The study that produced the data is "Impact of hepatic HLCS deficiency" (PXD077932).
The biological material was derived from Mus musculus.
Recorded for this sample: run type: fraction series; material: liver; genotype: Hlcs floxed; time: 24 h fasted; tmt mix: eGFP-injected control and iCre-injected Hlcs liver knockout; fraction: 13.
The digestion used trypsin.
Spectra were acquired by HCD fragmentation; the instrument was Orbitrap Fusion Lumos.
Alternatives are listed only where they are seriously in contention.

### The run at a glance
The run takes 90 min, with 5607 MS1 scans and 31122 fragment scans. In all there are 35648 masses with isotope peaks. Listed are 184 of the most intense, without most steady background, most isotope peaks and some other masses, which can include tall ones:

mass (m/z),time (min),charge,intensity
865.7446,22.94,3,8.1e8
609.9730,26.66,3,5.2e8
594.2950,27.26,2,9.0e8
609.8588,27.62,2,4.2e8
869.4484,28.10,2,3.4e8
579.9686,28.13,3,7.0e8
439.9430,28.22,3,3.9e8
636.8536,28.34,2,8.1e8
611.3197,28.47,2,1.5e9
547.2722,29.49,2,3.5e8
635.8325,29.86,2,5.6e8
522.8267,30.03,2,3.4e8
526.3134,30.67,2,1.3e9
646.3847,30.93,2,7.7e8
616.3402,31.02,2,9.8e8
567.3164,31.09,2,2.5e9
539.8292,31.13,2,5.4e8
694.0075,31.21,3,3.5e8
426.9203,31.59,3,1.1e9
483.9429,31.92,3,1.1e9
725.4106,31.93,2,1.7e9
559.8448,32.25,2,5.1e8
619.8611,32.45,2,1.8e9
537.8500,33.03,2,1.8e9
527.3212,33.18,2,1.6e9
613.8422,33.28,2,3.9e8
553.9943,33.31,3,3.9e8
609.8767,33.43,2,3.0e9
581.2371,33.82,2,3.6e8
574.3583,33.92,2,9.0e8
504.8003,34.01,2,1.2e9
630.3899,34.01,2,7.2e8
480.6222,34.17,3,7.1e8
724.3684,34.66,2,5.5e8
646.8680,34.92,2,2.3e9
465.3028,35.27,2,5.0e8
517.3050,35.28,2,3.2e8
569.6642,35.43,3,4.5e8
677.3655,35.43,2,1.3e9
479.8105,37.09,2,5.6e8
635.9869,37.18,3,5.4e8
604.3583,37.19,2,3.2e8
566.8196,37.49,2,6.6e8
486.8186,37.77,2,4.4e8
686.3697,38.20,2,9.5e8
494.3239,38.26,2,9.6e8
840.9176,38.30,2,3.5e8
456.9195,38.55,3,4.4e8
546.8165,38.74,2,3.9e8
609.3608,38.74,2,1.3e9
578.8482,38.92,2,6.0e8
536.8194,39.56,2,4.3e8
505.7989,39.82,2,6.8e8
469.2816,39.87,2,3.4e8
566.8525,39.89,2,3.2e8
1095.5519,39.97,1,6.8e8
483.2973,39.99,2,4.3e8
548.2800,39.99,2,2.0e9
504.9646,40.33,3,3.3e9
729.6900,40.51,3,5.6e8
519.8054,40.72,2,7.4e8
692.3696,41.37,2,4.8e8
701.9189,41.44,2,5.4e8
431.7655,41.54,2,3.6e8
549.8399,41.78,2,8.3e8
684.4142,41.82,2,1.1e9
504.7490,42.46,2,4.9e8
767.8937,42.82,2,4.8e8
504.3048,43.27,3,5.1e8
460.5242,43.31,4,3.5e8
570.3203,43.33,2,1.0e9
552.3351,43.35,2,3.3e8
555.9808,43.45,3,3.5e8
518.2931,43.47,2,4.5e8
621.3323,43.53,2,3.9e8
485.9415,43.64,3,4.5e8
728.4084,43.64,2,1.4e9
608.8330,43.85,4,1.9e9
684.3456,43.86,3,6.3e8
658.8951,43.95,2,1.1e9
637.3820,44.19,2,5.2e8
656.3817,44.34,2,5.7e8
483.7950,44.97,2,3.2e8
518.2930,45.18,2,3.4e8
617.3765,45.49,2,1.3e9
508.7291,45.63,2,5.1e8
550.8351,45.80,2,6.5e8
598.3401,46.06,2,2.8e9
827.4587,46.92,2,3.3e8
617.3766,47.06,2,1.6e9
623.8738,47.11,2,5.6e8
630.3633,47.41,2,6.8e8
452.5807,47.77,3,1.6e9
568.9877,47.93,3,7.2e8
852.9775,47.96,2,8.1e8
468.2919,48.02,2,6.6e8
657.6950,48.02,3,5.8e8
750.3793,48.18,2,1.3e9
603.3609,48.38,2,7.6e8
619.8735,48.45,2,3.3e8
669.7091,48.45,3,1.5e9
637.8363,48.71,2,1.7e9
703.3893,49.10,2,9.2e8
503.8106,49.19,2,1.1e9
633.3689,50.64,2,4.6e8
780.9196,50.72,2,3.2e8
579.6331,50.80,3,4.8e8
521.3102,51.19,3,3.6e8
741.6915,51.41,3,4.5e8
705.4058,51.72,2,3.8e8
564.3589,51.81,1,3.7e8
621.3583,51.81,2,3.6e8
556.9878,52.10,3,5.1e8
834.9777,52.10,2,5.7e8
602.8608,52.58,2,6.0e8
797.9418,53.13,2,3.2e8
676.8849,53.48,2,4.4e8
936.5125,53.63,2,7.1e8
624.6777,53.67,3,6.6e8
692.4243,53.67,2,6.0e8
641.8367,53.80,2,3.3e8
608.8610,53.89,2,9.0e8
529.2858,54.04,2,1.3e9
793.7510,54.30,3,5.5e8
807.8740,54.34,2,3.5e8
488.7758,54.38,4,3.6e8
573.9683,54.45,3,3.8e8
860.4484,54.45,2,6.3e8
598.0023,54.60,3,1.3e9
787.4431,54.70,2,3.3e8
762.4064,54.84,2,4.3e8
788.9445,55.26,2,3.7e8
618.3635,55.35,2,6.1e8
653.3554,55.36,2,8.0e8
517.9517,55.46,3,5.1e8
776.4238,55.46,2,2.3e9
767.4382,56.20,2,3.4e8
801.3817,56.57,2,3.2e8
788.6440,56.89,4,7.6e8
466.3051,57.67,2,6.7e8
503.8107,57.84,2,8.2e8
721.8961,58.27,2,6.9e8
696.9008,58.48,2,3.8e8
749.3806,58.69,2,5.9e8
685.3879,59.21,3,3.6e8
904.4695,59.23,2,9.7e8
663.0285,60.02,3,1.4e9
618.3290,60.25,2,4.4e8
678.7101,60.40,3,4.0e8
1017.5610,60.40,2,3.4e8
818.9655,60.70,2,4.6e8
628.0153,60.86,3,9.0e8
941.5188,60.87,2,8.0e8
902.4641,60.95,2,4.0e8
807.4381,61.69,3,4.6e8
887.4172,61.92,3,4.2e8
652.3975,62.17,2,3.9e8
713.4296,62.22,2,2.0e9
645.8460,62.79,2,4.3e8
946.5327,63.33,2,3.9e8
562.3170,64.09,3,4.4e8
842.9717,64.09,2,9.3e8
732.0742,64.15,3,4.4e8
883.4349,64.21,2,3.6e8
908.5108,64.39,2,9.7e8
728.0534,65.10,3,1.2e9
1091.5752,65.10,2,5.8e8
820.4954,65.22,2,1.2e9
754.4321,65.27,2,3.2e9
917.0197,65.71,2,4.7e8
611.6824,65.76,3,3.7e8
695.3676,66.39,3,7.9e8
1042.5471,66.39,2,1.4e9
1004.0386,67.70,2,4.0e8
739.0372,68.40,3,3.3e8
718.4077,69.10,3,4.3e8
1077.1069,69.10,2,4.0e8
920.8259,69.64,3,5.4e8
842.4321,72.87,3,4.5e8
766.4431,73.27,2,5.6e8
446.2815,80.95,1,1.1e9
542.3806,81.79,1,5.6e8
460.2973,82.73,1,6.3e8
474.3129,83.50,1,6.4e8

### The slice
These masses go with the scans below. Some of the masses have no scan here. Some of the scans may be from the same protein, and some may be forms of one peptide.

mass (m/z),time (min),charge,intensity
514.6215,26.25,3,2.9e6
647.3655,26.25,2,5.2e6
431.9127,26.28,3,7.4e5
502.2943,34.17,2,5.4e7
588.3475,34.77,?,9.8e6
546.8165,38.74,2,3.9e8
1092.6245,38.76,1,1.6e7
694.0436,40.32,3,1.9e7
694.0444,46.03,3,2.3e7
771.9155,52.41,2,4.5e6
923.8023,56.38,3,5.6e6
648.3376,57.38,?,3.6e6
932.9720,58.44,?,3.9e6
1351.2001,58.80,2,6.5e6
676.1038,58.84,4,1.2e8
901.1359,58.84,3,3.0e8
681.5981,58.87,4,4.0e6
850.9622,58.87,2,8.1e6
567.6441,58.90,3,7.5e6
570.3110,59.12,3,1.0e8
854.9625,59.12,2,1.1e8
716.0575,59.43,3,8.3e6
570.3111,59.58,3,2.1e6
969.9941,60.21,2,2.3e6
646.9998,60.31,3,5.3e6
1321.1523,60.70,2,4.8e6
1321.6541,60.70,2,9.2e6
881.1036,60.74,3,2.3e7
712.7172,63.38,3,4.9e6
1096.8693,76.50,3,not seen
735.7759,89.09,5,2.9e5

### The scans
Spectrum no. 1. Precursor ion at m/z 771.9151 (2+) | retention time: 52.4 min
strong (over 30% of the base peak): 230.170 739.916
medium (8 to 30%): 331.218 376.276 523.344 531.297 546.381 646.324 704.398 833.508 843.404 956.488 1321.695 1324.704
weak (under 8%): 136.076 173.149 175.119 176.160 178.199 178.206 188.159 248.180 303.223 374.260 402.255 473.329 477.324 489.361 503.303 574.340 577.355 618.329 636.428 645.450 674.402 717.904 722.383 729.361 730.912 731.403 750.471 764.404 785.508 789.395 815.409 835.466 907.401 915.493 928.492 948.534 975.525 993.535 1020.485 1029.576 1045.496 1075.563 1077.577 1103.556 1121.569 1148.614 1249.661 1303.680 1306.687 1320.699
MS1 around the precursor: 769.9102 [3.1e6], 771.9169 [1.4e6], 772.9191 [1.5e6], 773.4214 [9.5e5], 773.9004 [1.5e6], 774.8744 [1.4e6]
Fragment assignments: [(376.28, "y1"), (523.34, "y2"), (636.43, "y3"), (750.47, "y4"), (331.22, "b1"), (402.26, "b2"), (531.30, "b3"), (646.32, "b4"), (907.40, "b6"), (1020.49, "b7"), (833.51, "y5-CH4SO"), (948.53, "y6-CH4SO"), (1077.58, "y7-CH4SO"), (1148.61, "y8-CH4SO"), (729.36, "b5-CH4SO"), (843.40, "b6-CH4SO"), (956.49, "b7-CH4SO"), (1103.56, "b8-CH4SO"), (303.22, "a1"), (374.26, "a2"), (503.30, "a3"), (618.33, "a4"), (739.92, "precursor-CH4SO++"), (230.17, "cleaved tag")]
Best hit: (tmt)-TAEDM(ox)NLFK(tmt), 99%

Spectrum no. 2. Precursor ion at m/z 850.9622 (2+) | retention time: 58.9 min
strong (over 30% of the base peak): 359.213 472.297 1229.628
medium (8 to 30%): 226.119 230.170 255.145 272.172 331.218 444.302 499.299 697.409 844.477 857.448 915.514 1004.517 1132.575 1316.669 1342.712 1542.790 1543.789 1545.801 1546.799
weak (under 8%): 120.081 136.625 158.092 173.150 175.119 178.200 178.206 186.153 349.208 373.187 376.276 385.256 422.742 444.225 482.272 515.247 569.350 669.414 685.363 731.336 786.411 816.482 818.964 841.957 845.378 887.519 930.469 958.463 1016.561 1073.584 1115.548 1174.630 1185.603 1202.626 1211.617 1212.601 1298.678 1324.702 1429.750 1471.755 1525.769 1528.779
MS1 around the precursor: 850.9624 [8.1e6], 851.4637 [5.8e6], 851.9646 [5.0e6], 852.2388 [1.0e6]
Fragment assignments: [(175.12, "y1"), (272.17, "y2"), (385.26, "y3"), (499.30, "y4"), (685.36, "y6"), (786.41, "y7"), (857.45, "y8"), (1004.52, "y9"), (1132.58, "y10"), (1229.63, "y11"), (1342.71, "y12"), (359.21, "b1"), (472.30, "b2"), (569.35, "b3"), (697.41, "b4"), (844.48, "b5"), (915.51, "b6"), (1016.56, "b7"), (1073.58, "b8"), (1202.63, "b9"), (1316.67, "b10"), (1429.75, "b11"), (158.09, "y1-NH3"), (255.15, "y2-NH3"), (482.27, "y4-NH3"), (1115.55, "y10-NH3"), (1211.62, "y11-H2O"), (1212.60, "y11-NH3"), (1324.70, "y12-H2O"), (1185.60, "b9-NH3"), (331.22, "a1"), (444.30, "a2"), (669.41, "a4"), (816.48, "a5"), (887.52, "a6"), (1174.63, "a9"), (841.96, "precursor-H2O++"), (226.12, "int PQ"), (373.19, "int PQF"), (444.23, "int PQFA"), (120.08, "Imm-F"), (230.17, "cleaved tag")]
Best hit: (tmt)-ELPQFATGENLPR, 99%

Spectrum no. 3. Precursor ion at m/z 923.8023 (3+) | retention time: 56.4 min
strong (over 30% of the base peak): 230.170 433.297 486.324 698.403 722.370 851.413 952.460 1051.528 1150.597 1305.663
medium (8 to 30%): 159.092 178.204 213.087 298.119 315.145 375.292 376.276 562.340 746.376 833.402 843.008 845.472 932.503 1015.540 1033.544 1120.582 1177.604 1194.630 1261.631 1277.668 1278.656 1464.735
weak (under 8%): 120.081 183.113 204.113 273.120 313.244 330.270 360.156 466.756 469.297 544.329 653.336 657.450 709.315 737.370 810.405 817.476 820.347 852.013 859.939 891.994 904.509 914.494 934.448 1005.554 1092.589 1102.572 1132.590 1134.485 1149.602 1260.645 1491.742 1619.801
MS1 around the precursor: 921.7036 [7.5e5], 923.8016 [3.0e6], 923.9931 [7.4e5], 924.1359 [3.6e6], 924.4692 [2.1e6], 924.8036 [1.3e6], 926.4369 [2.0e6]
Fragment assignments: [(376.28, "y1"), (433.30, "y2"), (562.34, "y3"), (722.37, "y4"), (851.41, "y5"), (952.46, "y6"), (1051.53, "y7"), (1150.60, "y8"), (1278.66, "y9"), (1464.74, "y10"), (486.32, "b2"), (698.40, "b4"), (845.47, "b5"), (932.50, "b6"), (466.76, "b6++"), (1033.54, "b7"), (1120.58, "b8"), (1177.60, "b9"), (1305.66, "b10"), (653.34, "b10++"), (1491.74, "b11"), (746.38, "b11++"), (1619.80, "b12"), (810.41, "b12++"), (859.94, "b13++"), (544.33, "y3-H2O"), (833.40, "y5-H2O"), (934.45, "y6-H2O"), (1132.59, "y8-H2O"), (1260.65, "y9-H2O"), (1261.63, "y9-NH3"), (469.30, "b2-NH3"), (914.49, "b6-H2O"), (1015.54, "b7-H2O"), (1102.57, "b8-H2O"), (737.37, "b11-H2O++"), (330.27, "a1"), (817.48, "a5"), (904.51, "a6"), (1005.55, "a7"), (1092.59, "a8"), (1277.67, "a10"), (213.09, "int PD"), (273.12, "int SGQ"), (315.15, "int QW"), (360.16, "int PDF"), (120.08, "Imm-F"), (159.09, "Imm-W"), (230.17, "cleaved tag")]
Best hit: K(tmt)QPDFSTSGQWQVVTEC(cam)EGK(tmt), 99%

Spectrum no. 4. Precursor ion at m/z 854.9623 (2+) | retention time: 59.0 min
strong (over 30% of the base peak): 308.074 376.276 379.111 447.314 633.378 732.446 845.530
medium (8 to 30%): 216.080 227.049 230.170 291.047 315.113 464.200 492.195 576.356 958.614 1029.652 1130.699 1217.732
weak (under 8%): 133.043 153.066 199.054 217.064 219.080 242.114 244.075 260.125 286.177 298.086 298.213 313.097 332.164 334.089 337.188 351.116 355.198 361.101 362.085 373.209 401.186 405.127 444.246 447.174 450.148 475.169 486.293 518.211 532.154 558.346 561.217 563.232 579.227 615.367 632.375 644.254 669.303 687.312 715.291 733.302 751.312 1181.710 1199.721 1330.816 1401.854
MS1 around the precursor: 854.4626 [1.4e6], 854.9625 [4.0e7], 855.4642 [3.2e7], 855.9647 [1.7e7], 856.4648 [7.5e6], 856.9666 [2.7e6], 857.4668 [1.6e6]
Fragment assignments: [(376.28, "y1"), (447.31, "y2"), (576.36, "y3"), (633.38, "y4"), (732.45, "y5"), (845.53, "y6"), (958.61, "y7"), (1029.65, "y8"), (1130.70, "y9"), (1217.73, "y10"), (1330.82, "y11"), (1401.85, "y12"), (308.07, "b2"), (379.11, "b3"), (492.20, "b4"), (579.23, "b5"), (751.31, "b7"), (558.35, "y3-H2O"), (615.37, "y4-H2O"), (1199.72, "y10-H2O"), (244.08, "b2-CH4SO"), (315.11, "b3-CH4SO"), (361.10, "b3-H2O"), (561.22, "b5-H2O"), (687.31, "b7-CH4SO"), (733.30, "b7-H2O"), (133.04, "a1"), (351.12, "a3"), (464.20, "a4"), (219.08, "int M(ox)A"), (242.11, "int STA-H2O"), (260.13, "int STA"), (286.18, "int TAI"), (298.21, "int AIL"), (332.16, "int M(ox)AL"), (373.21, "int ALST"), (230.17, "cleaved tag")]
Best hit: C(cam)M(ox)ALSTAILVGEAK(tmt), 99%

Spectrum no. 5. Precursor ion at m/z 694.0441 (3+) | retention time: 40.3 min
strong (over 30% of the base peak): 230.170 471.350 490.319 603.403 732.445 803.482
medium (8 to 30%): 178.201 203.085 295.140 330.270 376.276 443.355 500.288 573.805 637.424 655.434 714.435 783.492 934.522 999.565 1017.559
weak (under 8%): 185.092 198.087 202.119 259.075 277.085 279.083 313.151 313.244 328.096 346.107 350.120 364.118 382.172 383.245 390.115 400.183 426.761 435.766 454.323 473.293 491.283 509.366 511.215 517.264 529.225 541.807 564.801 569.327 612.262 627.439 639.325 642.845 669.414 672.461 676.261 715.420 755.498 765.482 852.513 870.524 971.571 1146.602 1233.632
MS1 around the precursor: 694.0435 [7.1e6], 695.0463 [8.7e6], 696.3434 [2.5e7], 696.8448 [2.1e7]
Fragment assignments: [(376.28, "y1"), (490.32, "y2"), (603.40, "y3"), (732.45, "y4"), (803.48, "y5"), (934.52, "y6"), (471.35, "b2"), (655.43, "b4"), (783.49, "b5"), (870.52, "b6"), (435.77, "b6++"), (999.57, "b7"), (500.29, "b7++"), (1146.60, "b8"), (573.81, "b8++"), (639.33, "b9++"), (473.29, "y2-NH3"), (714.44, "y4-H2O"), (715.42, "y4-NH3"), (1017.56, "y7-CH4SO"), (1233.63, "y9-CH4SO"), (454.32, "b2-NH3"), (637.42, "b4-H2O"), (765.48, "b5-H2O"), (383.25, "b5-H2O++"), (852.51, "b6-H2O"), (426.76, "b6-H2O++"), (491.28, "b7-H2O++"), (564.80, "b8-H2O++"), (330.27, "a1"), (443.36, "a2"), (627.44, "a4"), (755.50, "a5"), (971.57, "a7"), (185.09, "int PS"), (203.09, "int MA"), (259.08, "int EM(ox)-H2O"), (277.09, "int EM(ox)"), (279.08, "int M(ox)M"), (295.14, "int PSQ-H2O"), (313.15, "int PSQ"), (346.11, "int SEM(ox)-H2O"), (350.12, "int M(ox)MA"), (364.12, "int SEM(ox)"), (400.18, "int PSQS"), (529.23, "int PSQSE"), (676.26, "int PSQSEM(ox)"), (230.17, "cleaved tag")]
Best hit: K(tmt)LPSQSEM(ox)MAEINK(tmt), 90%; else (tmt)-KLPSQSEM(ox)MAEINK(tmt), 5%

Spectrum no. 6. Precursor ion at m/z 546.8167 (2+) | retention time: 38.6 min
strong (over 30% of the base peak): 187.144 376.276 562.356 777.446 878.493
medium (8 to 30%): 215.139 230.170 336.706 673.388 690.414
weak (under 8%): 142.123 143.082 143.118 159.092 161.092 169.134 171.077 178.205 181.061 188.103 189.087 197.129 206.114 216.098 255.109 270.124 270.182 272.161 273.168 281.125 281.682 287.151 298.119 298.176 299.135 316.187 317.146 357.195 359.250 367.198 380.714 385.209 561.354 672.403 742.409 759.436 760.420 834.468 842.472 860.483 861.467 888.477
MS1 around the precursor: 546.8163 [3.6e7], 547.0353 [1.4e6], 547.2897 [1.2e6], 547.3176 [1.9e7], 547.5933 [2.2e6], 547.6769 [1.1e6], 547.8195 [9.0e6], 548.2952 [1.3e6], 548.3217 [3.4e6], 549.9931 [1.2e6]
Fragment assignments: [(376.28, "y1"), (562.36, "y2"), (690.41, "y3"), (777.45, "y4"), (878.49, "y5"), (215.14, "b2"), (316.19, "b3"), (359.25, "y1-NH3"), (672.40, "y3-H2O"), (673.39, "y3-NH3"), (759.44, "y4-H2O"), (760.42, "y4-NH3"), (380.71, "y4-NH3++"), (860.48, "y5-H2O"), (861.47, "y5-NH3"), (197.13, "b2-H2O"), (298.18, "b3-H2O"), (385.21, "b4-H2O"), (187.14, "a2"), (161.09, "int TS-CO"), (171.08, "int TS-H2O"), (188.10, "int SQ-CO"), (189.09, "int TS"), (216.10, "int SQ"), (299.14, "int TSQ-H2O"), (317.15, "int TSQ"), (159.09, "Imm-W"), (230.17, "cleaved tag")]
Best hit: TITSQWK(tmt), 99%

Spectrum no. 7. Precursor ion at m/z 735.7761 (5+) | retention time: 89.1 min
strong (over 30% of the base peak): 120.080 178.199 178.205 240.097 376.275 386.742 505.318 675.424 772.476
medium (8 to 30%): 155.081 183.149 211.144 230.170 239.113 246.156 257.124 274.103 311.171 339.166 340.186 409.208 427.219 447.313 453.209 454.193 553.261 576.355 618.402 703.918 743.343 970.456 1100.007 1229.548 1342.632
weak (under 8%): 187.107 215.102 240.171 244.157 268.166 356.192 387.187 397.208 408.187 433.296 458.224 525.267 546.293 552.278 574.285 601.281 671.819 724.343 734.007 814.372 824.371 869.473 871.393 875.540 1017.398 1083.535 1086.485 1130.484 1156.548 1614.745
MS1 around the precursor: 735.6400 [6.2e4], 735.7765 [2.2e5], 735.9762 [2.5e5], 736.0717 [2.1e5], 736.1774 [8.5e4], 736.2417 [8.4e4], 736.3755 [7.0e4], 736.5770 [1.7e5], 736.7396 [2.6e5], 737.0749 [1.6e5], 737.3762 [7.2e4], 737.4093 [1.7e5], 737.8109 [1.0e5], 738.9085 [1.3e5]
Fragment assignments: [(376.28, "y1"), (505.32, "y2"), (618.40, "y3"), (675.42, "y4"), (772.48, "y5"), (386.74, "y5++"), (257.12, "b2"), (356.19, "b3"), (244.16, "y2-H2O++"), (239.11, "b2-H2O"), (240.10, "b2-NH3"), (339.17, "b3-NH3"), (453.21, "b4-H2O"), (454.19, "b4-NH3"), (552.28, "b5-H2O"), (553.26, "b5-NH3"), (814.37, "b7-H2O"), (871.39, "b8-H2O"), (970.46, "b9-H2O"), (1100.01, "b20-H2O++"), (1156.55, "b21-H2O++"), (155.08, "int PG"), (183.15, "int LP-CO"), (187.11, "int VD-CO"), (211.14, "int LP"), (215.10, "int VD"), (268.17, "int PGI"), (340.19, "int PLE"), (397.21, "int PGIE"), (427.22, "int PLES"), (574.29, "int PLESF"), (120.08, "Imm-F"), (230.17, "cleaved tag")]
Best hit: QQVDVFDGVLVC(cam)TGHHTDAHLPLESFPGIEK(tmt), 60%

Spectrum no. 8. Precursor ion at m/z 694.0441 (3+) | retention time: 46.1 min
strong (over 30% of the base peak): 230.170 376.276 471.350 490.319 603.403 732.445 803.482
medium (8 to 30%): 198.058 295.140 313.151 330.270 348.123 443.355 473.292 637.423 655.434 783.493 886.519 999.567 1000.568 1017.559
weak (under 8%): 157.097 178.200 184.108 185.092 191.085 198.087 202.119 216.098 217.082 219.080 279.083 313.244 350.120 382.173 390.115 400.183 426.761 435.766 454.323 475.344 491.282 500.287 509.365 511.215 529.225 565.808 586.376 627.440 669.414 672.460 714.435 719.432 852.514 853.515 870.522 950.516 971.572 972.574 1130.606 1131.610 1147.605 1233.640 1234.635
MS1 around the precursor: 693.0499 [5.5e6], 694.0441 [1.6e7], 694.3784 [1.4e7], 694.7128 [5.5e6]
The same precursor as scan 5, but 6 min later. A modification may sit on another residue here, which would move the fragments between the two sites. The peaks in common include that scan's b6++, b7, b7++, y1, y2, y3, y4 and y5.
Fragment assignments: [(376.28, "y1"), (490.32, "y2"), (603.40, "y3"), (732.45, "y4"), (803.48, "y5"), (950.52, "y6"), (471.35, "b2"), (655.43, "b4"), (783.49, "b5"), (870.52, "b6"), (435.77, "b6++"), (999.57, "b7"), (500.29, "b7++"), (1130.61, "b8"), (565.81, "b8++"), (473.29, "y2-NH3"), (586.38, "y3-NH3"), (714.44, "y4-H2O"), (886.52, "y6-CH4SO"), (1017.56, "y7-CH4SO"), (1233.64, "y9-CH4SO"), (454.32, "b2-NH3"), (637.42, "b4-H2O"), (852.51, "b6-H2O"), (426.76, "b6-H2O++"), (491.28, "b7-H2O++"), (330.27, "a1"), (443.36, "a2"), (627.44, "a4"), (971.57, "a7"), (157.10, "int PS-CO"), (185.09, "int PS"), (191.09, "int M(ox)A-CO"), (198.09, "int SQ-H2O"), (216.10, "int SQ"), (217.08, "int SE"), (219.08, "int M(ox)A"), (279.08, "int MM(ox)"), (295.14, "int PSQ-H2O"), (313.15, "int PSQ"), (348.12, "int SEM"), (350.12, "int MM(ox)A"), (400.18, "int PSQS"), (529.23, "int PSQSE"), (230.17, "cleaved tag"), (972.57, "a7 isotope"), (1000.57, "b7 isotope"), (1131.61, "b8 isotope"), (1234.64, "y9-CH4SO isotope")]
Best hit: K(tmt)LPSQSEMM(ox)AEINK(tmt), 85%; else (tmt)-KLPSQSEMM(ox)AEINK(tmt), 15%

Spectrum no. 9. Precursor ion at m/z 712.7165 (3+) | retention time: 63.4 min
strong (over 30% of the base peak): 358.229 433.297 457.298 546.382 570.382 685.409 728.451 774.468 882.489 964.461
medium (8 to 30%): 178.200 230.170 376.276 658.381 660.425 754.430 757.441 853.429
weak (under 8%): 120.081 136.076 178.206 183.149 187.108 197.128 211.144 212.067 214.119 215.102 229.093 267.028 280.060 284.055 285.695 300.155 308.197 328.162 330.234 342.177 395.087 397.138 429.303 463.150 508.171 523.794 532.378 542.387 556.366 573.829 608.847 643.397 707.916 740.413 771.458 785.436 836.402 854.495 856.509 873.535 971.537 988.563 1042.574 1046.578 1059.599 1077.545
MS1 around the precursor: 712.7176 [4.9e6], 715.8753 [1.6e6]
Fragment assignments: [(376.28, "y1"), (433.30, "y2"), (546.38, "y3"), (660.43, "y4"), (774.47, "y5"), (873.54, "y6"), (988.56, "y7"), (1059.60, "y8"), (358.23, "b1"), (457.30, "b2"), (570.38, "b3"), (685.41, "b4"), (836.40, "b5"), (964.46, "b6"), (1077.55, "b7"), (643.40, "y4-NH3"), (757.44, "y5-NH3"), (856.51, "y6-NH3"), (971.54, "y7-NH3"), (1042.57, "y8-NH3"), (330.23, "a1"), (429.30, "a2"), (542.39, "a3"), (187.11, "int DV-CO"), (214.12, "int VN"), (215.10, "int DV"), (229.09, "int NN"), (267.03, "int DC(triox)"), (280.06, "int C(triox)Q"), (300.16, "int LAD"), (328.16, "int VNN"), (342.18, "int NNL"), (395.09, "int DC(triox)Q"), (508.17, "int IDC(triox)Q"), (230.17, "cleaved tag")]
Best hit: (tmt)-QVIDC(triox)QLADVNNLGK(tmt), 90%

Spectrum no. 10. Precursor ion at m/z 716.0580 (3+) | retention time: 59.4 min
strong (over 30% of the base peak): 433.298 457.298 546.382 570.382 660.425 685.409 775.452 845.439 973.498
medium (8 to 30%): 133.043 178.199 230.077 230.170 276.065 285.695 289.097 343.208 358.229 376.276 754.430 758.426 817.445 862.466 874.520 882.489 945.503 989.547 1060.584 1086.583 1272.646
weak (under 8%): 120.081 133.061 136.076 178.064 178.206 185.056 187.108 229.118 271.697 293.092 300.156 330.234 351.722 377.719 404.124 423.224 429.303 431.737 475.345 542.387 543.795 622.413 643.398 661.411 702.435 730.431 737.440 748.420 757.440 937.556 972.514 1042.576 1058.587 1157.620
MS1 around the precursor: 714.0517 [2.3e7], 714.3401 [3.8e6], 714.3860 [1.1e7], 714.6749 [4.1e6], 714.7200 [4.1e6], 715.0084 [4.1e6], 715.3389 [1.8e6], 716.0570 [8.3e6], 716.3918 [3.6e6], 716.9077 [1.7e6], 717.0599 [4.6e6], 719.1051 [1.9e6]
Against scan 9, the neutral mass is about 10.02 Da heavier. Shared peaks include that scan's b1, b2, b3, b4, y1, y2, y3 and y4.
Fragment assignments: [(376.28, "y1"), (433.30, "y2"), (546.38, "y3"), (660.43, "y4"), (775.45, "y5"), (874.52, "y6"), (989.55, "y7"), (1060.58, "y8"), (358.23, "b1"), (457.30, "b2"), (570.38, "b3"), (685.41, "b4"), (845.44, "b5"), (973.50, "b6"), (1086.58, "b7"), (1157.62, "b8"), (1272.65, "b9"), (643.40, "y4-NH3"), (758.43, "y5-NH3"), (972.51, "y7-NH3"), (1042.58, "y8-H2O"), (330.23, "a1"), (429.30, "a2"), (542.39, "a3"), (817.45, "a5"), (945.50, "a6"), (1058.59, "a7"), (229.12, "int ID"), (230.08, "int N(deam)N"), (276.07, "int DC(cam)"), (289.10, "int C(cam)Q"), (300.16, "int LAD"), (404.12, "int DC(cam)Q"), (133.04, "Imm-C(cam)"), (230.17, "cleaved tag")]
Best hit: (tmt)-QVIDC(cam)QLADVN(deam)NLGK(tmt), 85%; else (tmt)-QVIDC(cam)QLADVNN(deam)LGK(tmt), 10%

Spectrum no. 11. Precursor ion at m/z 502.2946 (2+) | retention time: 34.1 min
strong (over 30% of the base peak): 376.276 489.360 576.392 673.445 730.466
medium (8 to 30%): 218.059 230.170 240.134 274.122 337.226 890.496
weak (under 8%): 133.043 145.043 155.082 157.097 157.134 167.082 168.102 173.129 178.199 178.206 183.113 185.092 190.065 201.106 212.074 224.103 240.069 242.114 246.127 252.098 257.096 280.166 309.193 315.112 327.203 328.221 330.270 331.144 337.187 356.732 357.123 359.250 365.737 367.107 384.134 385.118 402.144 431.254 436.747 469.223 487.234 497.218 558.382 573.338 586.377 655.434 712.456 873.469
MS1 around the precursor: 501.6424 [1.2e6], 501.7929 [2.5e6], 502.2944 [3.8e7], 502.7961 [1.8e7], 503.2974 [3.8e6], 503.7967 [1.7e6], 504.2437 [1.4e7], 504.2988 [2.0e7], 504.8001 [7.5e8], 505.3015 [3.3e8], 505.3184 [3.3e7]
Fragment assignments: [(376.28, "y1"), (489.36, "y2"), (576.39, "y3"), (673.45, "y4"), (337.23, "y4++"), (730.47, "y5"), (365.74, "y5++"), (890.50, "y6"), (274.12, "b2"), (331.14, "b3"), (359.25, "y1-NH3"), (558.38, "y3-H2O"), (655.43, "y4-H2O"), (328.22, "y4-H2O++"), (712.46, "y5-H2O"), (356.73, "y5-H2O++"), (873.47, "y6-NH3"), (436.75, "y6-H2O++"), (497.22, "b5-H2O"), (246.13, "a2"), (155.08, "int GP"), (157.10, "int PS-CO"), (167.08, "int PS-H2O"), (185.09, "int PS"), (190.07, "int C(cam)G-CO"), (218.06, "int C(cam)G"), (224.10, "int GPS-H2O"), (242.11, "int GPS"), (315.11, "int C(cam)GP"), (402.14, "int C(cam)GPS"), (133.04, "Imm-C(cam)"), (230.17, "cleaved tag")]
Best hit: IC(cam)GPSLK(tmt), 99%

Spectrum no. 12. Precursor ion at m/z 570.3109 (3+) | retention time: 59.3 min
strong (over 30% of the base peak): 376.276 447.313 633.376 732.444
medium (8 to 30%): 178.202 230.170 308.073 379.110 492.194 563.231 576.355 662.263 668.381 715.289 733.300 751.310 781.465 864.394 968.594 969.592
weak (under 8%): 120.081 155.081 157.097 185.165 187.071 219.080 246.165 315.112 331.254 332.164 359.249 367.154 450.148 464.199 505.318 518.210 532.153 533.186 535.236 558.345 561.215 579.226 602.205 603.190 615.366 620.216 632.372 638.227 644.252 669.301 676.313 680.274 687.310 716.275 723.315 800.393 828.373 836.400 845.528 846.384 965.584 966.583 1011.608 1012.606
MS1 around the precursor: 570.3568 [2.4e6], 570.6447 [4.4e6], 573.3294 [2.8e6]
Same neutral mass as scan 4, in a different charge state and at about the same time. The peaks in common include that scan's b5, b7, y1, y2, y3, y4, y5 and y6.
Fragment assignments: [(376.28, "y1"), (447.31, "y2"), (576.36, "y3"), (633.38, "y4"), (732.44, "y5"), (845.53, "y6"), (308.07, "b2"), (379.11, "b3"), (492.19, "b4"), (579.23, "b5"), (680.27, "b6"), (751.31, "b7"), (864.39, "b8"), (359.25, "y1-NH3"), (558.35, "y3-H2O"), (615.37, "y4-H2O"), (315.11, "b3-CH4SO"), (561.22, "b5-H2O"), (662.26, "b6-H2O"), (687.31, "b7-CH4SO"), (733.30, "b7-H2O"), (800.39, "b8-CH4SO"), (846.38, "b8-H2O"), (464.20, "a4"), (723.32, "a7"), (836.40, "a8"), (157.10, "int VG"), (187.07, "int GE"), (219.08, "int M(ox)A"), (332.16, "int M(ox)AL"), (230.17, "cleaved tag")]
Best hit: C(cam)M(ox)ALSTAILVGEAK(tmt), 99%

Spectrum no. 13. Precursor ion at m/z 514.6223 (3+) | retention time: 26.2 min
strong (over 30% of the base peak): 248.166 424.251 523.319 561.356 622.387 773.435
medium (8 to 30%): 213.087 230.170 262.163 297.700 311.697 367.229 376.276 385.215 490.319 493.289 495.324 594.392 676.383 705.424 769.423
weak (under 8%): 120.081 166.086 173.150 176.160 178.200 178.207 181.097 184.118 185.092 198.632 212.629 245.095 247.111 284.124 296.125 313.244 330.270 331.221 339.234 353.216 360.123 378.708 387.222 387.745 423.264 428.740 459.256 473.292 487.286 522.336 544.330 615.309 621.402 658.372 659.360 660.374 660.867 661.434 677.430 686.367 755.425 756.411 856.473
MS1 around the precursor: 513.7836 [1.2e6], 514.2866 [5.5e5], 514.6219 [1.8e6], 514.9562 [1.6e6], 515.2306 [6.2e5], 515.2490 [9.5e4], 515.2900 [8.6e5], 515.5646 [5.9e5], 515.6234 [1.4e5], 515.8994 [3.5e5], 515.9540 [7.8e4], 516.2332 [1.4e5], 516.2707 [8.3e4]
Fragment assignments: [(376.28, "y1"), (490.32, "y2"), (561.36, "y3"), (676.38, "y4"), (773.44, "y5"), (387.22, "y5++"), (367.23, "b1"), (184.12, "b1++"), (424.25, "b2"), (212.63, "b2++"), (523.32, "b3"), (262.16, "b3++"), (622.39, "b4"), (311.70, "b4++"), (769.42, "b5"), (385.22, "b5++"), (473.29, "y2-NH3"), (544.33, "y3-NH3"), (658.37, "y4-H2O"), (659.36, "y4-NH3"), (755.43, "y5-H2O"), (756.41, "y5-NH3"), (378.71, "y5-NH3++"), (856.47, "y6-CH4SO"), (705.42, "b5-CH4SO"), (339.23, "a1"), (495.32, "a3"), (594.39, "a4"), (493.29, "precursor-CH4SO+++"), (185.09, "int PD-CO"), (213.09, "int PD"), (245.10, "int M(ox)P"), (247.11, "int VM(ox)"), (284.12, "int PDA"), (360.12, "int M(ox)PD"), (230.17, "cleaved tag")]
Best hit: (tmt)-HGVVM(ox)PDANK(tmt), 99%

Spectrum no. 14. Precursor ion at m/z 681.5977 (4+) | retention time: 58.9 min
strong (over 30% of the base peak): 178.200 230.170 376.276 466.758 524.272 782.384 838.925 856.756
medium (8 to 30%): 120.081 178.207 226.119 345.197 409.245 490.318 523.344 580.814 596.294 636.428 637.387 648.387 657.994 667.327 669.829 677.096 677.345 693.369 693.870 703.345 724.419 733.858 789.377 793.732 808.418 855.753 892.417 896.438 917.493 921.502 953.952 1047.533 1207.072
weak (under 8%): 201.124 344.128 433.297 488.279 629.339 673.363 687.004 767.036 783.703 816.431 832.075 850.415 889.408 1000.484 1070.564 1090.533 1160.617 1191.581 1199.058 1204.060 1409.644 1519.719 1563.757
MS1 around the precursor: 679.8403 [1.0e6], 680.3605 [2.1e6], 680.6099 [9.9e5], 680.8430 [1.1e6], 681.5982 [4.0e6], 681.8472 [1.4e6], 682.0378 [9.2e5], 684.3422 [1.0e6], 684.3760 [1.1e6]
Fragment assignments: [(376.28, "y1"), (490.32, "y2"), (637.39, "y3"), (724.42, "y4"), (1090.53, "y8"), (1191.58, "y9"), (596.29, "y9++"), (669.83, "y10++"), (733.86, "y11++"), (1563.76, "y12"), (782.38, "y12++"), (838.93, "y13++"), (896.44, "y14++"), (953.95, "y15++"), (793.73, "y17+++"), (345.20, "b1"), (409.25, "b3++"), (466.76, "b4++"), (1047.53, "b5"), (524.27, "b5++"), (1160.62, "b6"), (580.81, "b6++"), (629.34, "b7++"), (693.37, "b8++"), (1000.48, "b14++"), (808.42, "b10-H2O++"), (677.10, "precursor-H2O++++"), (677.35, "precursor-NH3++++"), (226.12, "int PQ"), (703.35, "int K(tmt)DDD"), (120.08, "Imm-F"), (230.17, "cleaved tag"), (693.87, "b8++ isotope")]
Best hit: (tmt)-DK(tmt)DDDLPQFTSAGESFNK(tmt) + a sodium ion in place of a proton (+21.982 Da) (site open), 90%

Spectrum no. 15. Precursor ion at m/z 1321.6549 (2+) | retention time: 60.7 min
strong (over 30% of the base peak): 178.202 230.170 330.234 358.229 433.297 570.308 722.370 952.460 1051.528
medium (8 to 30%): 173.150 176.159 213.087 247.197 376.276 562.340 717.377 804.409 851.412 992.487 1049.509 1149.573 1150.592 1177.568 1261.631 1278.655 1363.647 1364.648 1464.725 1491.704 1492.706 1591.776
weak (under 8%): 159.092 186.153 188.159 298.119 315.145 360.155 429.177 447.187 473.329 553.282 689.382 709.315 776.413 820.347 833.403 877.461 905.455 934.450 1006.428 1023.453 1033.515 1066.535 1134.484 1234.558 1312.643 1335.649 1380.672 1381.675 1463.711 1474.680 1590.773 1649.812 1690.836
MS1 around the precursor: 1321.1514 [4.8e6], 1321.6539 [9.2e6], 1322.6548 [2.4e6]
Fragment assignments: [(376.28, "y1"), (433.30, "y2"), (562.34, "y3"), (722.37, "y4"), (851.41, "y5"), (952.46, "y6"), (1051.53, "y7"), (1150.59, "y8"), (1278.66, "y9"), (1464.73, "y10"), (1649.81, "y12"), (358.23, "b1"), (570.31, "b3"), (717.38, "b4"), (804.41, "b5"), (905.46, "b6"), (992.49, "b7"), (1049.51, "b8"), (1177.57, "b9"), (1363.65, "b10"), (1491.70, "b11"), (1590.77, "b12"), (833.40, "y5-H2O"), (934.45, "y6-H2O"), (1033.52, "y7-H2O"), (1261.63, "y9-NH3"), (553.28, "b3-NH3"), (1474.68, "b11-NH3"), (330.23, "a1"), (689.38, "a4"), (776.41, "a5"), (877.46, "a6"), (1149.57, "a9"), (1335.65, "a10"), (1463.71, "a11"), (1312.64, "precursor-NH3++"), (213.09, "int PD"), (315.15, "int QW"), (360.16, "int PDF"), (447.19, "int PDFS"), (159.09, "Imm-W"), (230.17, "cleaved tag"), (1364.65, "b10 isotope"), (1492.71, "b11 isotope"), (1591.78, "b12 isotope")]
Best hit: (tmt)-QPDFSTSGQWQVVTEC(cam)EGK(tmt) picked at isotope +1, 99%

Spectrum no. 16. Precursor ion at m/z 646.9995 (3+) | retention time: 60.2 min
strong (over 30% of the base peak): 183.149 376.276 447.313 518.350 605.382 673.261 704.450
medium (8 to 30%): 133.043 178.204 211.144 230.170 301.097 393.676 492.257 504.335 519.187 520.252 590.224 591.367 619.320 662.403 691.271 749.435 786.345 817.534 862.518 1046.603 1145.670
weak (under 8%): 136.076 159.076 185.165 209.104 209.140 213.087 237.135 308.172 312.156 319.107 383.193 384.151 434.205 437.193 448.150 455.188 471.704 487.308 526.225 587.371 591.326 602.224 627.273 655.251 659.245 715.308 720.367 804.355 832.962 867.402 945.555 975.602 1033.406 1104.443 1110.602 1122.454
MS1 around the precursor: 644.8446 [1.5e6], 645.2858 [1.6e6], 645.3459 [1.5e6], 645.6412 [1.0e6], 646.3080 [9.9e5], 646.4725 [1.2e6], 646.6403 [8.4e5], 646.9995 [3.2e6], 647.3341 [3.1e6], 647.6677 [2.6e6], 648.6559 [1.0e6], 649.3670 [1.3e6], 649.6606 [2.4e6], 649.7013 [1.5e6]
Fragment assignments: [(376.28, "y1"), (447.31, "y2"), (518.35, "y3"), (605.38, "y4"), (704.45, "y5"), (817.53, "y6"), (975.60, "y8"), (448.15, "b5"), (519.19, "b6"), (590.22, "b7"), (691.27, "b8"), (804.36, "b9"), (1122.45, "b12"), (587.37, "y4-H2O"), (384.15, "b5-CH4SO"), (455.19, "b6-CH4SO"), (526.23, "b7-CH4SO"), (627.27, "b8-CH4SO"), (673.26, "b8-H2O"), (786.35, "b9-H2O"), (1033.41, "b11-H2O"), (1104.44, "b12-H2O"), (159.08, "a2"), (301.10, "int C(cam)SA-H2O"), (319.11, "int C(cam)SA"), (133.04, "Imm-C(cam)"), (230.17, "cleaved tag")]
Best hit: ADM(ox)GGAATIC(cam)SAIVSAAK(tmt), 99%

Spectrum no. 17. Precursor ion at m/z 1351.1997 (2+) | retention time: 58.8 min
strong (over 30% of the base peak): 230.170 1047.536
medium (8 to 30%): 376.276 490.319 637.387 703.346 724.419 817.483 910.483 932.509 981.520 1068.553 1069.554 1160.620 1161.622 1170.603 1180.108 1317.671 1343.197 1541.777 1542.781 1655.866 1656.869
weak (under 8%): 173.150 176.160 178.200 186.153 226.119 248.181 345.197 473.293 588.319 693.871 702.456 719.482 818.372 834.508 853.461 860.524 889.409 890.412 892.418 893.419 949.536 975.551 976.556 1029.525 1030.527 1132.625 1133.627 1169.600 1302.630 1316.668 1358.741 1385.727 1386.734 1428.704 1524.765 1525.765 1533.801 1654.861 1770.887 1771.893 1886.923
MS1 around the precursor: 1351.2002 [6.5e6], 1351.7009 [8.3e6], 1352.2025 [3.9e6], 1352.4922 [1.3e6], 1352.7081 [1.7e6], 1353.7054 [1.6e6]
Against scan 14, this peptide measures about 21.98 Da lighter. The peaks in common include that scan's b1, b5, b6, y1, y2, y3 and y4. Moved by the same mass: that scan's y8 to 1068.55, y9 to 1169.60, y12 to 1541.78.
Fragment assignments: [(376.28, "y1"), (490.32, "y2"), (637.39, "y3"), (724.42, "y4"), (853.46, "y5"), (910.48, "y6"), (981.52, "y7"), (1068.55, "y8"), (1169.60, "y9"), (1316.67, "y10"), (1541.78, "y12"), (1654.86, "y13"), (345.20, "b1"), (702.46, "b2"), (817.48, "b3"), (932.51, "b4"), (1047.54, "b5"), (1160.62, "b6"), (1385.73, "b8"), (473.29, "y2-NH3"), (1524.77, "y12-NH3"), (1029.53, "b5-H2O"), (1132.63, "a6"), (226.12, "int PQ"), (588.32, "int K(tmt)DD"), (703.35, "int K(tmt)DDD"), (230.17, "cleaved tag"), (1030.53, "b5-H2O isotope"), (1069.55, "y8 isotope"), (1133.63, "a6 isotope"), (1161.62, "b6 isotope"), (1170.60, "y9 isotope"), (1317.67, "y10 isotope"), (1525.77, "y12-NH3 isotope")]
Best hit: (tmt)-DK(tmt)DDDLPQFTSAGESFNK(tmt), 99%

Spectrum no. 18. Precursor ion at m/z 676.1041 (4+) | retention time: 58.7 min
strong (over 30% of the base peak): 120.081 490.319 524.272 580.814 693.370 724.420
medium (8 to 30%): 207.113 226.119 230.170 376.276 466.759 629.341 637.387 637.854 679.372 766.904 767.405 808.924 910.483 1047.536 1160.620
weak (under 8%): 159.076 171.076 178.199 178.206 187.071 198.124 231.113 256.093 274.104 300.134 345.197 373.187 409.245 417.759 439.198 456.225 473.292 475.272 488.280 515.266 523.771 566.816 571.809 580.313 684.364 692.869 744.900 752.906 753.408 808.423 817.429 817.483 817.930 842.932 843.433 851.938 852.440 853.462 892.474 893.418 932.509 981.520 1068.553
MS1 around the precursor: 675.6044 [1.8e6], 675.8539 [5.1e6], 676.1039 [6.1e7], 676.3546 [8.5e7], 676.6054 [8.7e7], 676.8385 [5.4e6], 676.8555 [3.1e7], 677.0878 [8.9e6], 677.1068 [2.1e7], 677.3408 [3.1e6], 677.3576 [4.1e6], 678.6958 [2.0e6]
The same neutral mass as scan 17, in a different charge state and at about the same time. The peaks in common include that scan's y1, y2, y3, y4, y5, y6, y7 and y8.
Fragment assignments: [(376.28, "y1"), (490.32, "y2"), (637.39, "y3"), (724.42, "y4"), (853.46, "y5"), (910.48, "y6"), (981.52, "y7"), (1068.55, "y8"), (345.20, "b1"), (817.48, "b3"), (409.25, "b3++"), (932.51, "b4"), (466.76, "b4++"), (1047.54, "b5"), (524.27, "b5++"), (1160.62, "b6"), (580.81, "b6++"), (629.34, "b7++"), (693.37, "b8++"), (766.90, "b9++"), (817.43, "b10++"), (473.29, "y2-NH3"), (892.47, "y6-H2O"), (515.27, "b5-H2O++"), (571.81, "b6-H2O++"), (684.36, "b8-H2O++"), (808.42, "b10-H2O++"), (851.94, "b11-H2O++"), (159.08, "int SA"), (187.07, "int GE"), (198.12, "int PQ-CO"), (226.12, "int PQ"), (256.09, "int GES-H2O"), (274.10, "int GES"), (373.19, "int PQF"), (120.08, "Imm-F"), (230.17, "cleaved tag"), (767.41, "b9++ isotope"), (808.92, "b10-H2O++ isotope"), (817.93, "b10++ isotope"), (852.44, "b11-H2O++ isotope")]
Best hit: (tmt)-DK(tmt)DDDLPQFTSAGESFNK(tmt), 99%

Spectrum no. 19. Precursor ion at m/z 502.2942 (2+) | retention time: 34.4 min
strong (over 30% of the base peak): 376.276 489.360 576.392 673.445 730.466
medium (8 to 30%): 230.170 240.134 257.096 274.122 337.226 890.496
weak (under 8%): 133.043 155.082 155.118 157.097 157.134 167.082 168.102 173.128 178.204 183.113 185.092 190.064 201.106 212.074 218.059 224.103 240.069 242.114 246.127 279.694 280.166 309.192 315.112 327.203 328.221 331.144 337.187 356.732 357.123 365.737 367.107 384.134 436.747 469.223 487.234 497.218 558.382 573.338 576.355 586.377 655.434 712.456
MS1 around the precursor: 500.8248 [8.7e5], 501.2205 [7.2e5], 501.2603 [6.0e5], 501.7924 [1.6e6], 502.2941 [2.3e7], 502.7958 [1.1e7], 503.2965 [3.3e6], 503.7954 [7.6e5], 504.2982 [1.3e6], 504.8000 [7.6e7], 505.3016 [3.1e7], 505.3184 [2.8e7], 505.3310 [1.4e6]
The same precursor as scan 11 and at about the same time. Shared peaks include that scan's y1, y2, y3, y4, y4++, y5, y5++ and y6.
Fragment assignments: [(376.28, "y1"), (489.36, "y2"), (576.39, "y3"), (673.45, "y4"), (337.23, "y4++"), (730.47, "y5"), (365.74, "y5++"), (890.50, "y6"), (274.12, "b2"), (331.14, "b3"), (558.38, "y3-H2O"), (655.43, "y4-H2O"), (328.22, "y4-H2O++"), (712.46, "y5-H2O"), (356.73, "y5-H2O++"), (436.75, "y6-H2O++"), (497.22, "b5-H2O"), (246.13, "a2"), (155.08, "int GP"), (157.10, "int PS-CO"), (167.08, "int PS-H2O"), (185.09, "int PS"), (190.06, "int C(cam)G-CO"), (218.06, "int C(cam)G"), (224.10, "int GPS-H2O"), (242.11, "int GPS"), (315.11, "int C(cam)GP"), (133.04, "Imm-C(cam)"), (230.17, "cleaved tag")]
Best hit: IC(cam)GPSLK(tmt), 99%

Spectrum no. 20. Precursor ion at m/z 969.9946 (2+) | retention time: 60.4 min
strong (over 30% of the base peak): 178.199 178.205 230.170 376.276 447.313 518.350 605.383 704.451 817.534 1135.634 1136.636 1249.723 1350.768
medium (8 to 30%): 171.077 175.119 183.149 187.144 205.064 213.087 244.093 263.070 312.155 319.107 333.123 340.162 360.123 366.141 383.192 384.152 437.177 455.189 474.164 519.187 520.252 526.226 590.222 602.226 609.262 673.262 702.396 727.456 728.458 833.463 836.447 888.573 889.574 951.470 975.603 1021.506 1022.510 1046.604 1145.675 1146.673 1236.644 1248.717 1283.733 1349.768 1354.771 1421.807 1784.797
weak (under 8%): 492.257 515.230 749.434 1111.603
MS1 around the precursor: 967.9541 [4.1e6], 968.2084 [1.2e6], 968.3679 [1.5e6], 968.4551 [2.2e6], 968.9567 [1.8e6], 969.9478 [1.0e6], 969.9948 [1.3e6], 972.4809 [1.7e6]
The same neutral mass as scan 16, at another charge and at about the same time. Recurring here: scan 16's b7, y1, y2, y3, y4, y5, y6 and y8.
Fragment assignments: [(376.28, "y1"), (447.31, "y2"), (518.35, "y3"), (605.38, "y4"), (704.45, "y5"), (817.53, "y6"), (888.57, "y7"), (975.60, "y8"), (1135.63, "y9"), (1248.72, "y10"), (1349.77, "y11"), (519.19, "b6"), (590.22, "b7"), (702.40, "y12-NH3++"), (384.15, "b5-CH4SO"), (455.19, "b6-CH4SO"), (526.23, "b7-CH4SO"), (673.26, "b8-H2O"), (319.11, "int C(cam)SA"), (333.12, "int M(ox)GGA"), (230.17, "cleaved tag"), (1136.64, "y9 isotope")]
Best hit: ADM(ox)GGAATIC(cam)SAIVSAAK(tmt), 99%

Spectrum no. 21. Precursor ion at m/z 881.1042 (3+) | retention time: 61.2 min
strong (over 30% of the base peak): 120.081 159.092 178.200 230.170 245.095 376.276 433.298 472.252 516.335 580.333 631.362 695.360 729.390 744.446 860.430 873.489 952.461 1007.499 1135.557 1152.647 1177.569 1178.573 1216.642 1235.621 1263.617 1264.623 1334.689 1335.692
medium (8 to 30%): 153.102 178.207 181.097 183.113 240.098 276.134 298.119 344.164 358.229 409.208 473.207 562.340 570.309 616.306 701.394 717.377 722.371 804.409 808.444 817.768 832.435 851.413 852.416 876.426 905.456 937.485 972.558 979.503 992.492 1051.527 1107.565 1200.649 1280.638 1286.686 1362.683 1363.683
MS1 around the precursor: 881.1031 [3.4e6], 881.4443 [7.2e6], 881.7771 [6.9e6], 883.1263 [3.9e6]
Against scan 3, this peptide measures about 128.09 Da lighter. The peaks in common include scan 3's y1, y2, y3, y4, y5, y6 and y7. Shifted by that mass: scan 3's b2 to 358.23 (b1 here), b4 to 570.31 (b3 here), b5 to 717.38 (b4 here), b6 to 804.41 (b5 here), b7 to 905.46 (b6 here).
Fragment assignments: [(376.28, "y1"), (433.30, "y2"), (562.34, "y3"), (722.37, "y4"), (851.41, "y5"), (952.46, "y6"), (1051.53, "y7"), (358.23, "b1"), (570.31, "b3"), (717.38, "b4"), (804.41, "b5"), (905.46, "b6"), (992.49, "b7"), (1177.57, "b9"), (120.08, "Imm-F"), (159.09, "Imm-W"), (230.17, "cleaved tag"), (1178.57, "b9 isotope")]
Best hit: (tmt)-QPDFSTSGQWQVVTEC(cam)EGK(tmt), 99%

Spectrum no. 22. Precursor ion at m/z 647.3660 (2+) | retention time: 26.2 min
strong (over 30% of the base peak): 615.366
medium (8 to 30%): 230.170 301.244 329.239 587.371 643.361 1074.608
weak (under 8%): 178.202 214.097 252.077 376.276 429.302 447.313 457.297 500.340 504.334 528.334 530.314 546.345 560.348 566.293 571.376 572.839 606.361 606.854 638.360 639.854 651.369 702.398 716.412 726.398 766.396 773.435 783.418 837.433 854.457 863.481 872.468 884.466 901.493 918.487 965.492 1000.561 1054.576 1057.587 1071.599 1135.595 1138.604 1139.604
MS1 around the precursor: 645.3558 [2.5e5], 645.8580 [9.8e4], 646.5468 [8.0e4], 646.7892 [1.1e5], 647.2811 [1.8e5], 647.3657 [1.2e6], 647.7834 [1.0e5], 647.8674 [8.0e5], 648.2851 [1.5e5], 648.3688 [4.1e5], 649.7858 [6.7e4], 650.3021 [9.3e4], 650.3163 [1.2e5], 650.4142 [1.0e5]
Fragment assignments: [(376.28, "y1"), (447.31, "y2"), (504.33, "y3"), (651.37, "y4"), (766.40, "y5"), (837.43, "y6"), (965.49, "y7"), (329.24, "b1"), (457.30, "b2"), (528.33, "b3"), (643.36, "b4"), (587.37, "y4-CH4SO"), (702.40, "y5-CH4SO"), (773.44, "y6-CH4SO"), (901.49, "y7-CH4SO"), (726.40, "b5-CH4SO"), (783.42, "b6-CH4SO"), (854.46, "b7-CH4SO"), (301.24, "a1"), (429.30, "a2"), (500.34, "a3"), (615.37, "a4"), (638.36, "precursor-H2O++"), (230.17, "cleaved tag")]
Best hit: (tmt)-VQAN(deam)M(ox)GAK(tmt), 99%

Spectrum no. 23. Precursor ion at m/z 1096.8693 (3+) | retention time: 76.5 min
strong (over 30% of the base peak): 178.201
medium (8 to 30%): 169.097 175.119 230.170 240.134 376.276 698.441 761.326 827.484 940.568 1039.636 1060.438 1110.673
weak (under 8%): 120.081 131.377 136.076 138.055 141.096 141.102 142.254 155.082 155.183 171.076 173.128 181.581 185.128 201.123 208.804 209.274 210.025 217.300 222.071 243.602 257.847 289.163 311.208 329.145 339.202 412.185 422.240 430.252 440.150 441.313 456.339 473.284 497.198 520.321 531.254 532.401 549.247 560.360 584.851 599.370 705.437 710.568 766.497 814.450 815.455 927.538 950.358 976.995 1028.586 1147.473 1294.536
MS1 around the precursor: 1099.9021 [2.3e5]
Fragment assignments: [(175.12, "y1"), (549.25, "y4"), (761.33, "y6"), (1060.44, "y9"), (1147.47, "y10"), (1294.54, "y11"), (599.37, "b3"), (698.44, "b4"), (827.48, "b5"), (940.57, "b6"), (1039.64, "b7"), (1110.67, "b8"), (329.15, "int AEQ"), (120.08, "Imm-F"), (230.17, "cleaved tag")]
Best hit: (tmt)-QQLVELVAEQADLEQAFSPSDPDC(cam)VDR, 90%

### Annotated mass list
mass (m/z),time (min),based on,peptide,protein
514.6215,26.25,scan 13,(tmt)-HGVVM(ox)PDANK(tmt),Aldh6a1
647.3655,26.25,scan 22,(tmt)-VQAN(deam)M(ox)GAK(tmt),Aldh6a1
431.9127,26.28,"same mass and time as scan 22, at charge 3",(tmt)-VQAN(deam)M(ox)GAK(tmt),Aldh6a1
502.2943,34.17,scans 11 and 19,IC(cam)GPSLK(tmt),Fmo5
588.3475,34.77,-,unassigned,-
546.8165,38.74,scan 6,TITSQWK(tmt),Aldh6a1 (or a close relative)
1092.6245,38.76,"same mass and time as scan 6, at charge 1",TITSQWK(tmt),Aldh6a1 (or a close relative)
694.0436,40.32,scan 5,K(tmt)LPSQSEM(ox)MAEINK(tmt) (site uncertain),Fmo5
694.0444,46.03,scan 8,K(tmt)LPSQSEMM(ox)AEINK(tmt) (site uncertain),Fmo5
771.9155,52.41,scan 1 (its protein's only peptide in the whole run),(tmt)-TAEDM(ox)NLFK(tmt),Fads2 (rests on one peptide)
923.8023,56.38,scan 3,K(tmt)QPDFSTSGQWQVVTEC(cam)EGK(tmt),Fmo5
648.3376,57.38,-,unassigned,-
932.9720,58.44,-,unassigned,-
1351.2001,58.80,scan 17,(tmt)-DK(tmt)DDDLPQFTSAGESFNK(tmt),Lap3
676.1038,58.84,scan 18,(tmt)-DK(tmt)DDDLPQFTSAGESFNK(tmt),Lap3
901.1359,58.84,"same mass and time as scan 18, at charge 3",(tmt)-DK(tmt)DDDLPQFTSAGESFNK(tmt),Lap3
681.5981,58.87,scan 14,"(tmt)-DK(tmt)DDDLPQFTSAGESFNK(tmt), carrying a sodium ion in place of a proton (+21.982 Da) at an undetermined site",Lap3
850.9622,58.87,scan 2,(tmt)-ELPQFATGENLPR,Api5
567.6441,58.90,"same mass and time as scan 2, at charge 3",(tmt)-ELPQFATGENLPR,Api5
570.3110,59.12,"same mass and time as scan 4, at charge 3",C(cam)M(ox)ALSTAILVGEAK(tmt),Aldh6a1
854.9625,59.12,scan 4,C(cam)M(ox)ALSTAILVGEAK(tmt),Aldh6a1
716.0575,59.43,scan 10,(tmt)-QVIDC(cam)QLADVN(deam)NLGK(tmt) (site uncertain),Lap3
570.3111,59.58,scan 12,C(cam)M(ox)ALSTAILVGEAK(tmt),Aldh6a1
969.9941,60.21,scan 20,ADM(ox)GGAATIC(cam)SAIVSAAK(tmt),Lap3
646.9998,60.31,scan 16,ADM(ox)GGAATIC(cam)SAIVSAAK(tmt),Lap3
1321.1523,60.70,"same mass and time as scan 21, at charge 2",(tmt)-QPDFSTSGQWQVVTEC(cam)EGK(tmt),Fmo5
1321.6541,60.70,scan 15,(tmt)-QPDFSTSGQWQVVTEC(cam)EGK(tmt) picked at isotope +1,Fmo5
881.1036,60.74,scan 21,(tmt)-QPDFSTSGQWQVVTEC(cam)EGK(tmt),Fmo5
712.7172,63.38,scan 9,(tmt)-QVIDC(triox)QLADVNNLGK(tmt),Lap3
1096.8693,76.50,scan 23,(tmt)-QQLVELVAEQADLEQAFSPSDPDC(cam)VDR,Api5
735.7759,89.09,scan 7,QQVDVFDGVLVC(cam)TGHHTDAHLPLESFPGIEK(tmt) (uncertain),"Fmo5, if the peptide is right"

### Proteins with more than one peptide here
- Scans 2 and 23: 2 peptides of Apoptosis inhibitor 5 (Api5, O35841). These scans cover residues 85-97 and 211-237 of its 504 residues.
- Scans 3, 5, 8, 11, 15, 19 and 21: 4 peptides of Flavin-containing monooxygenase 5 (Fmo5, P97872). These scans cover residues 116-135, 247-253 and 398-411 of its 533 residues. Scan 7 may belong here too.
- Scans 4, 6, 12, 13 and 22: 4 peptides of Methylmalonate-semialdehyde/malonate-semialdehyde dehydrogenase [acylating], mitochondrial (Aldh6a1, Q9EQ20). These scans cover residues 280-287, 289-298, 317-330 and 511-517 of its 535 residues. 1 of the peptides could also come from a close relative.
- Scans 9, 10, 14, 16, 17, 18 and 20: 3 peptides of Cytosol aminopeptidase (Lap3, Q9CPY7). These scans cover residues 44-61, 304-321 and 441-455 of its 519 residues.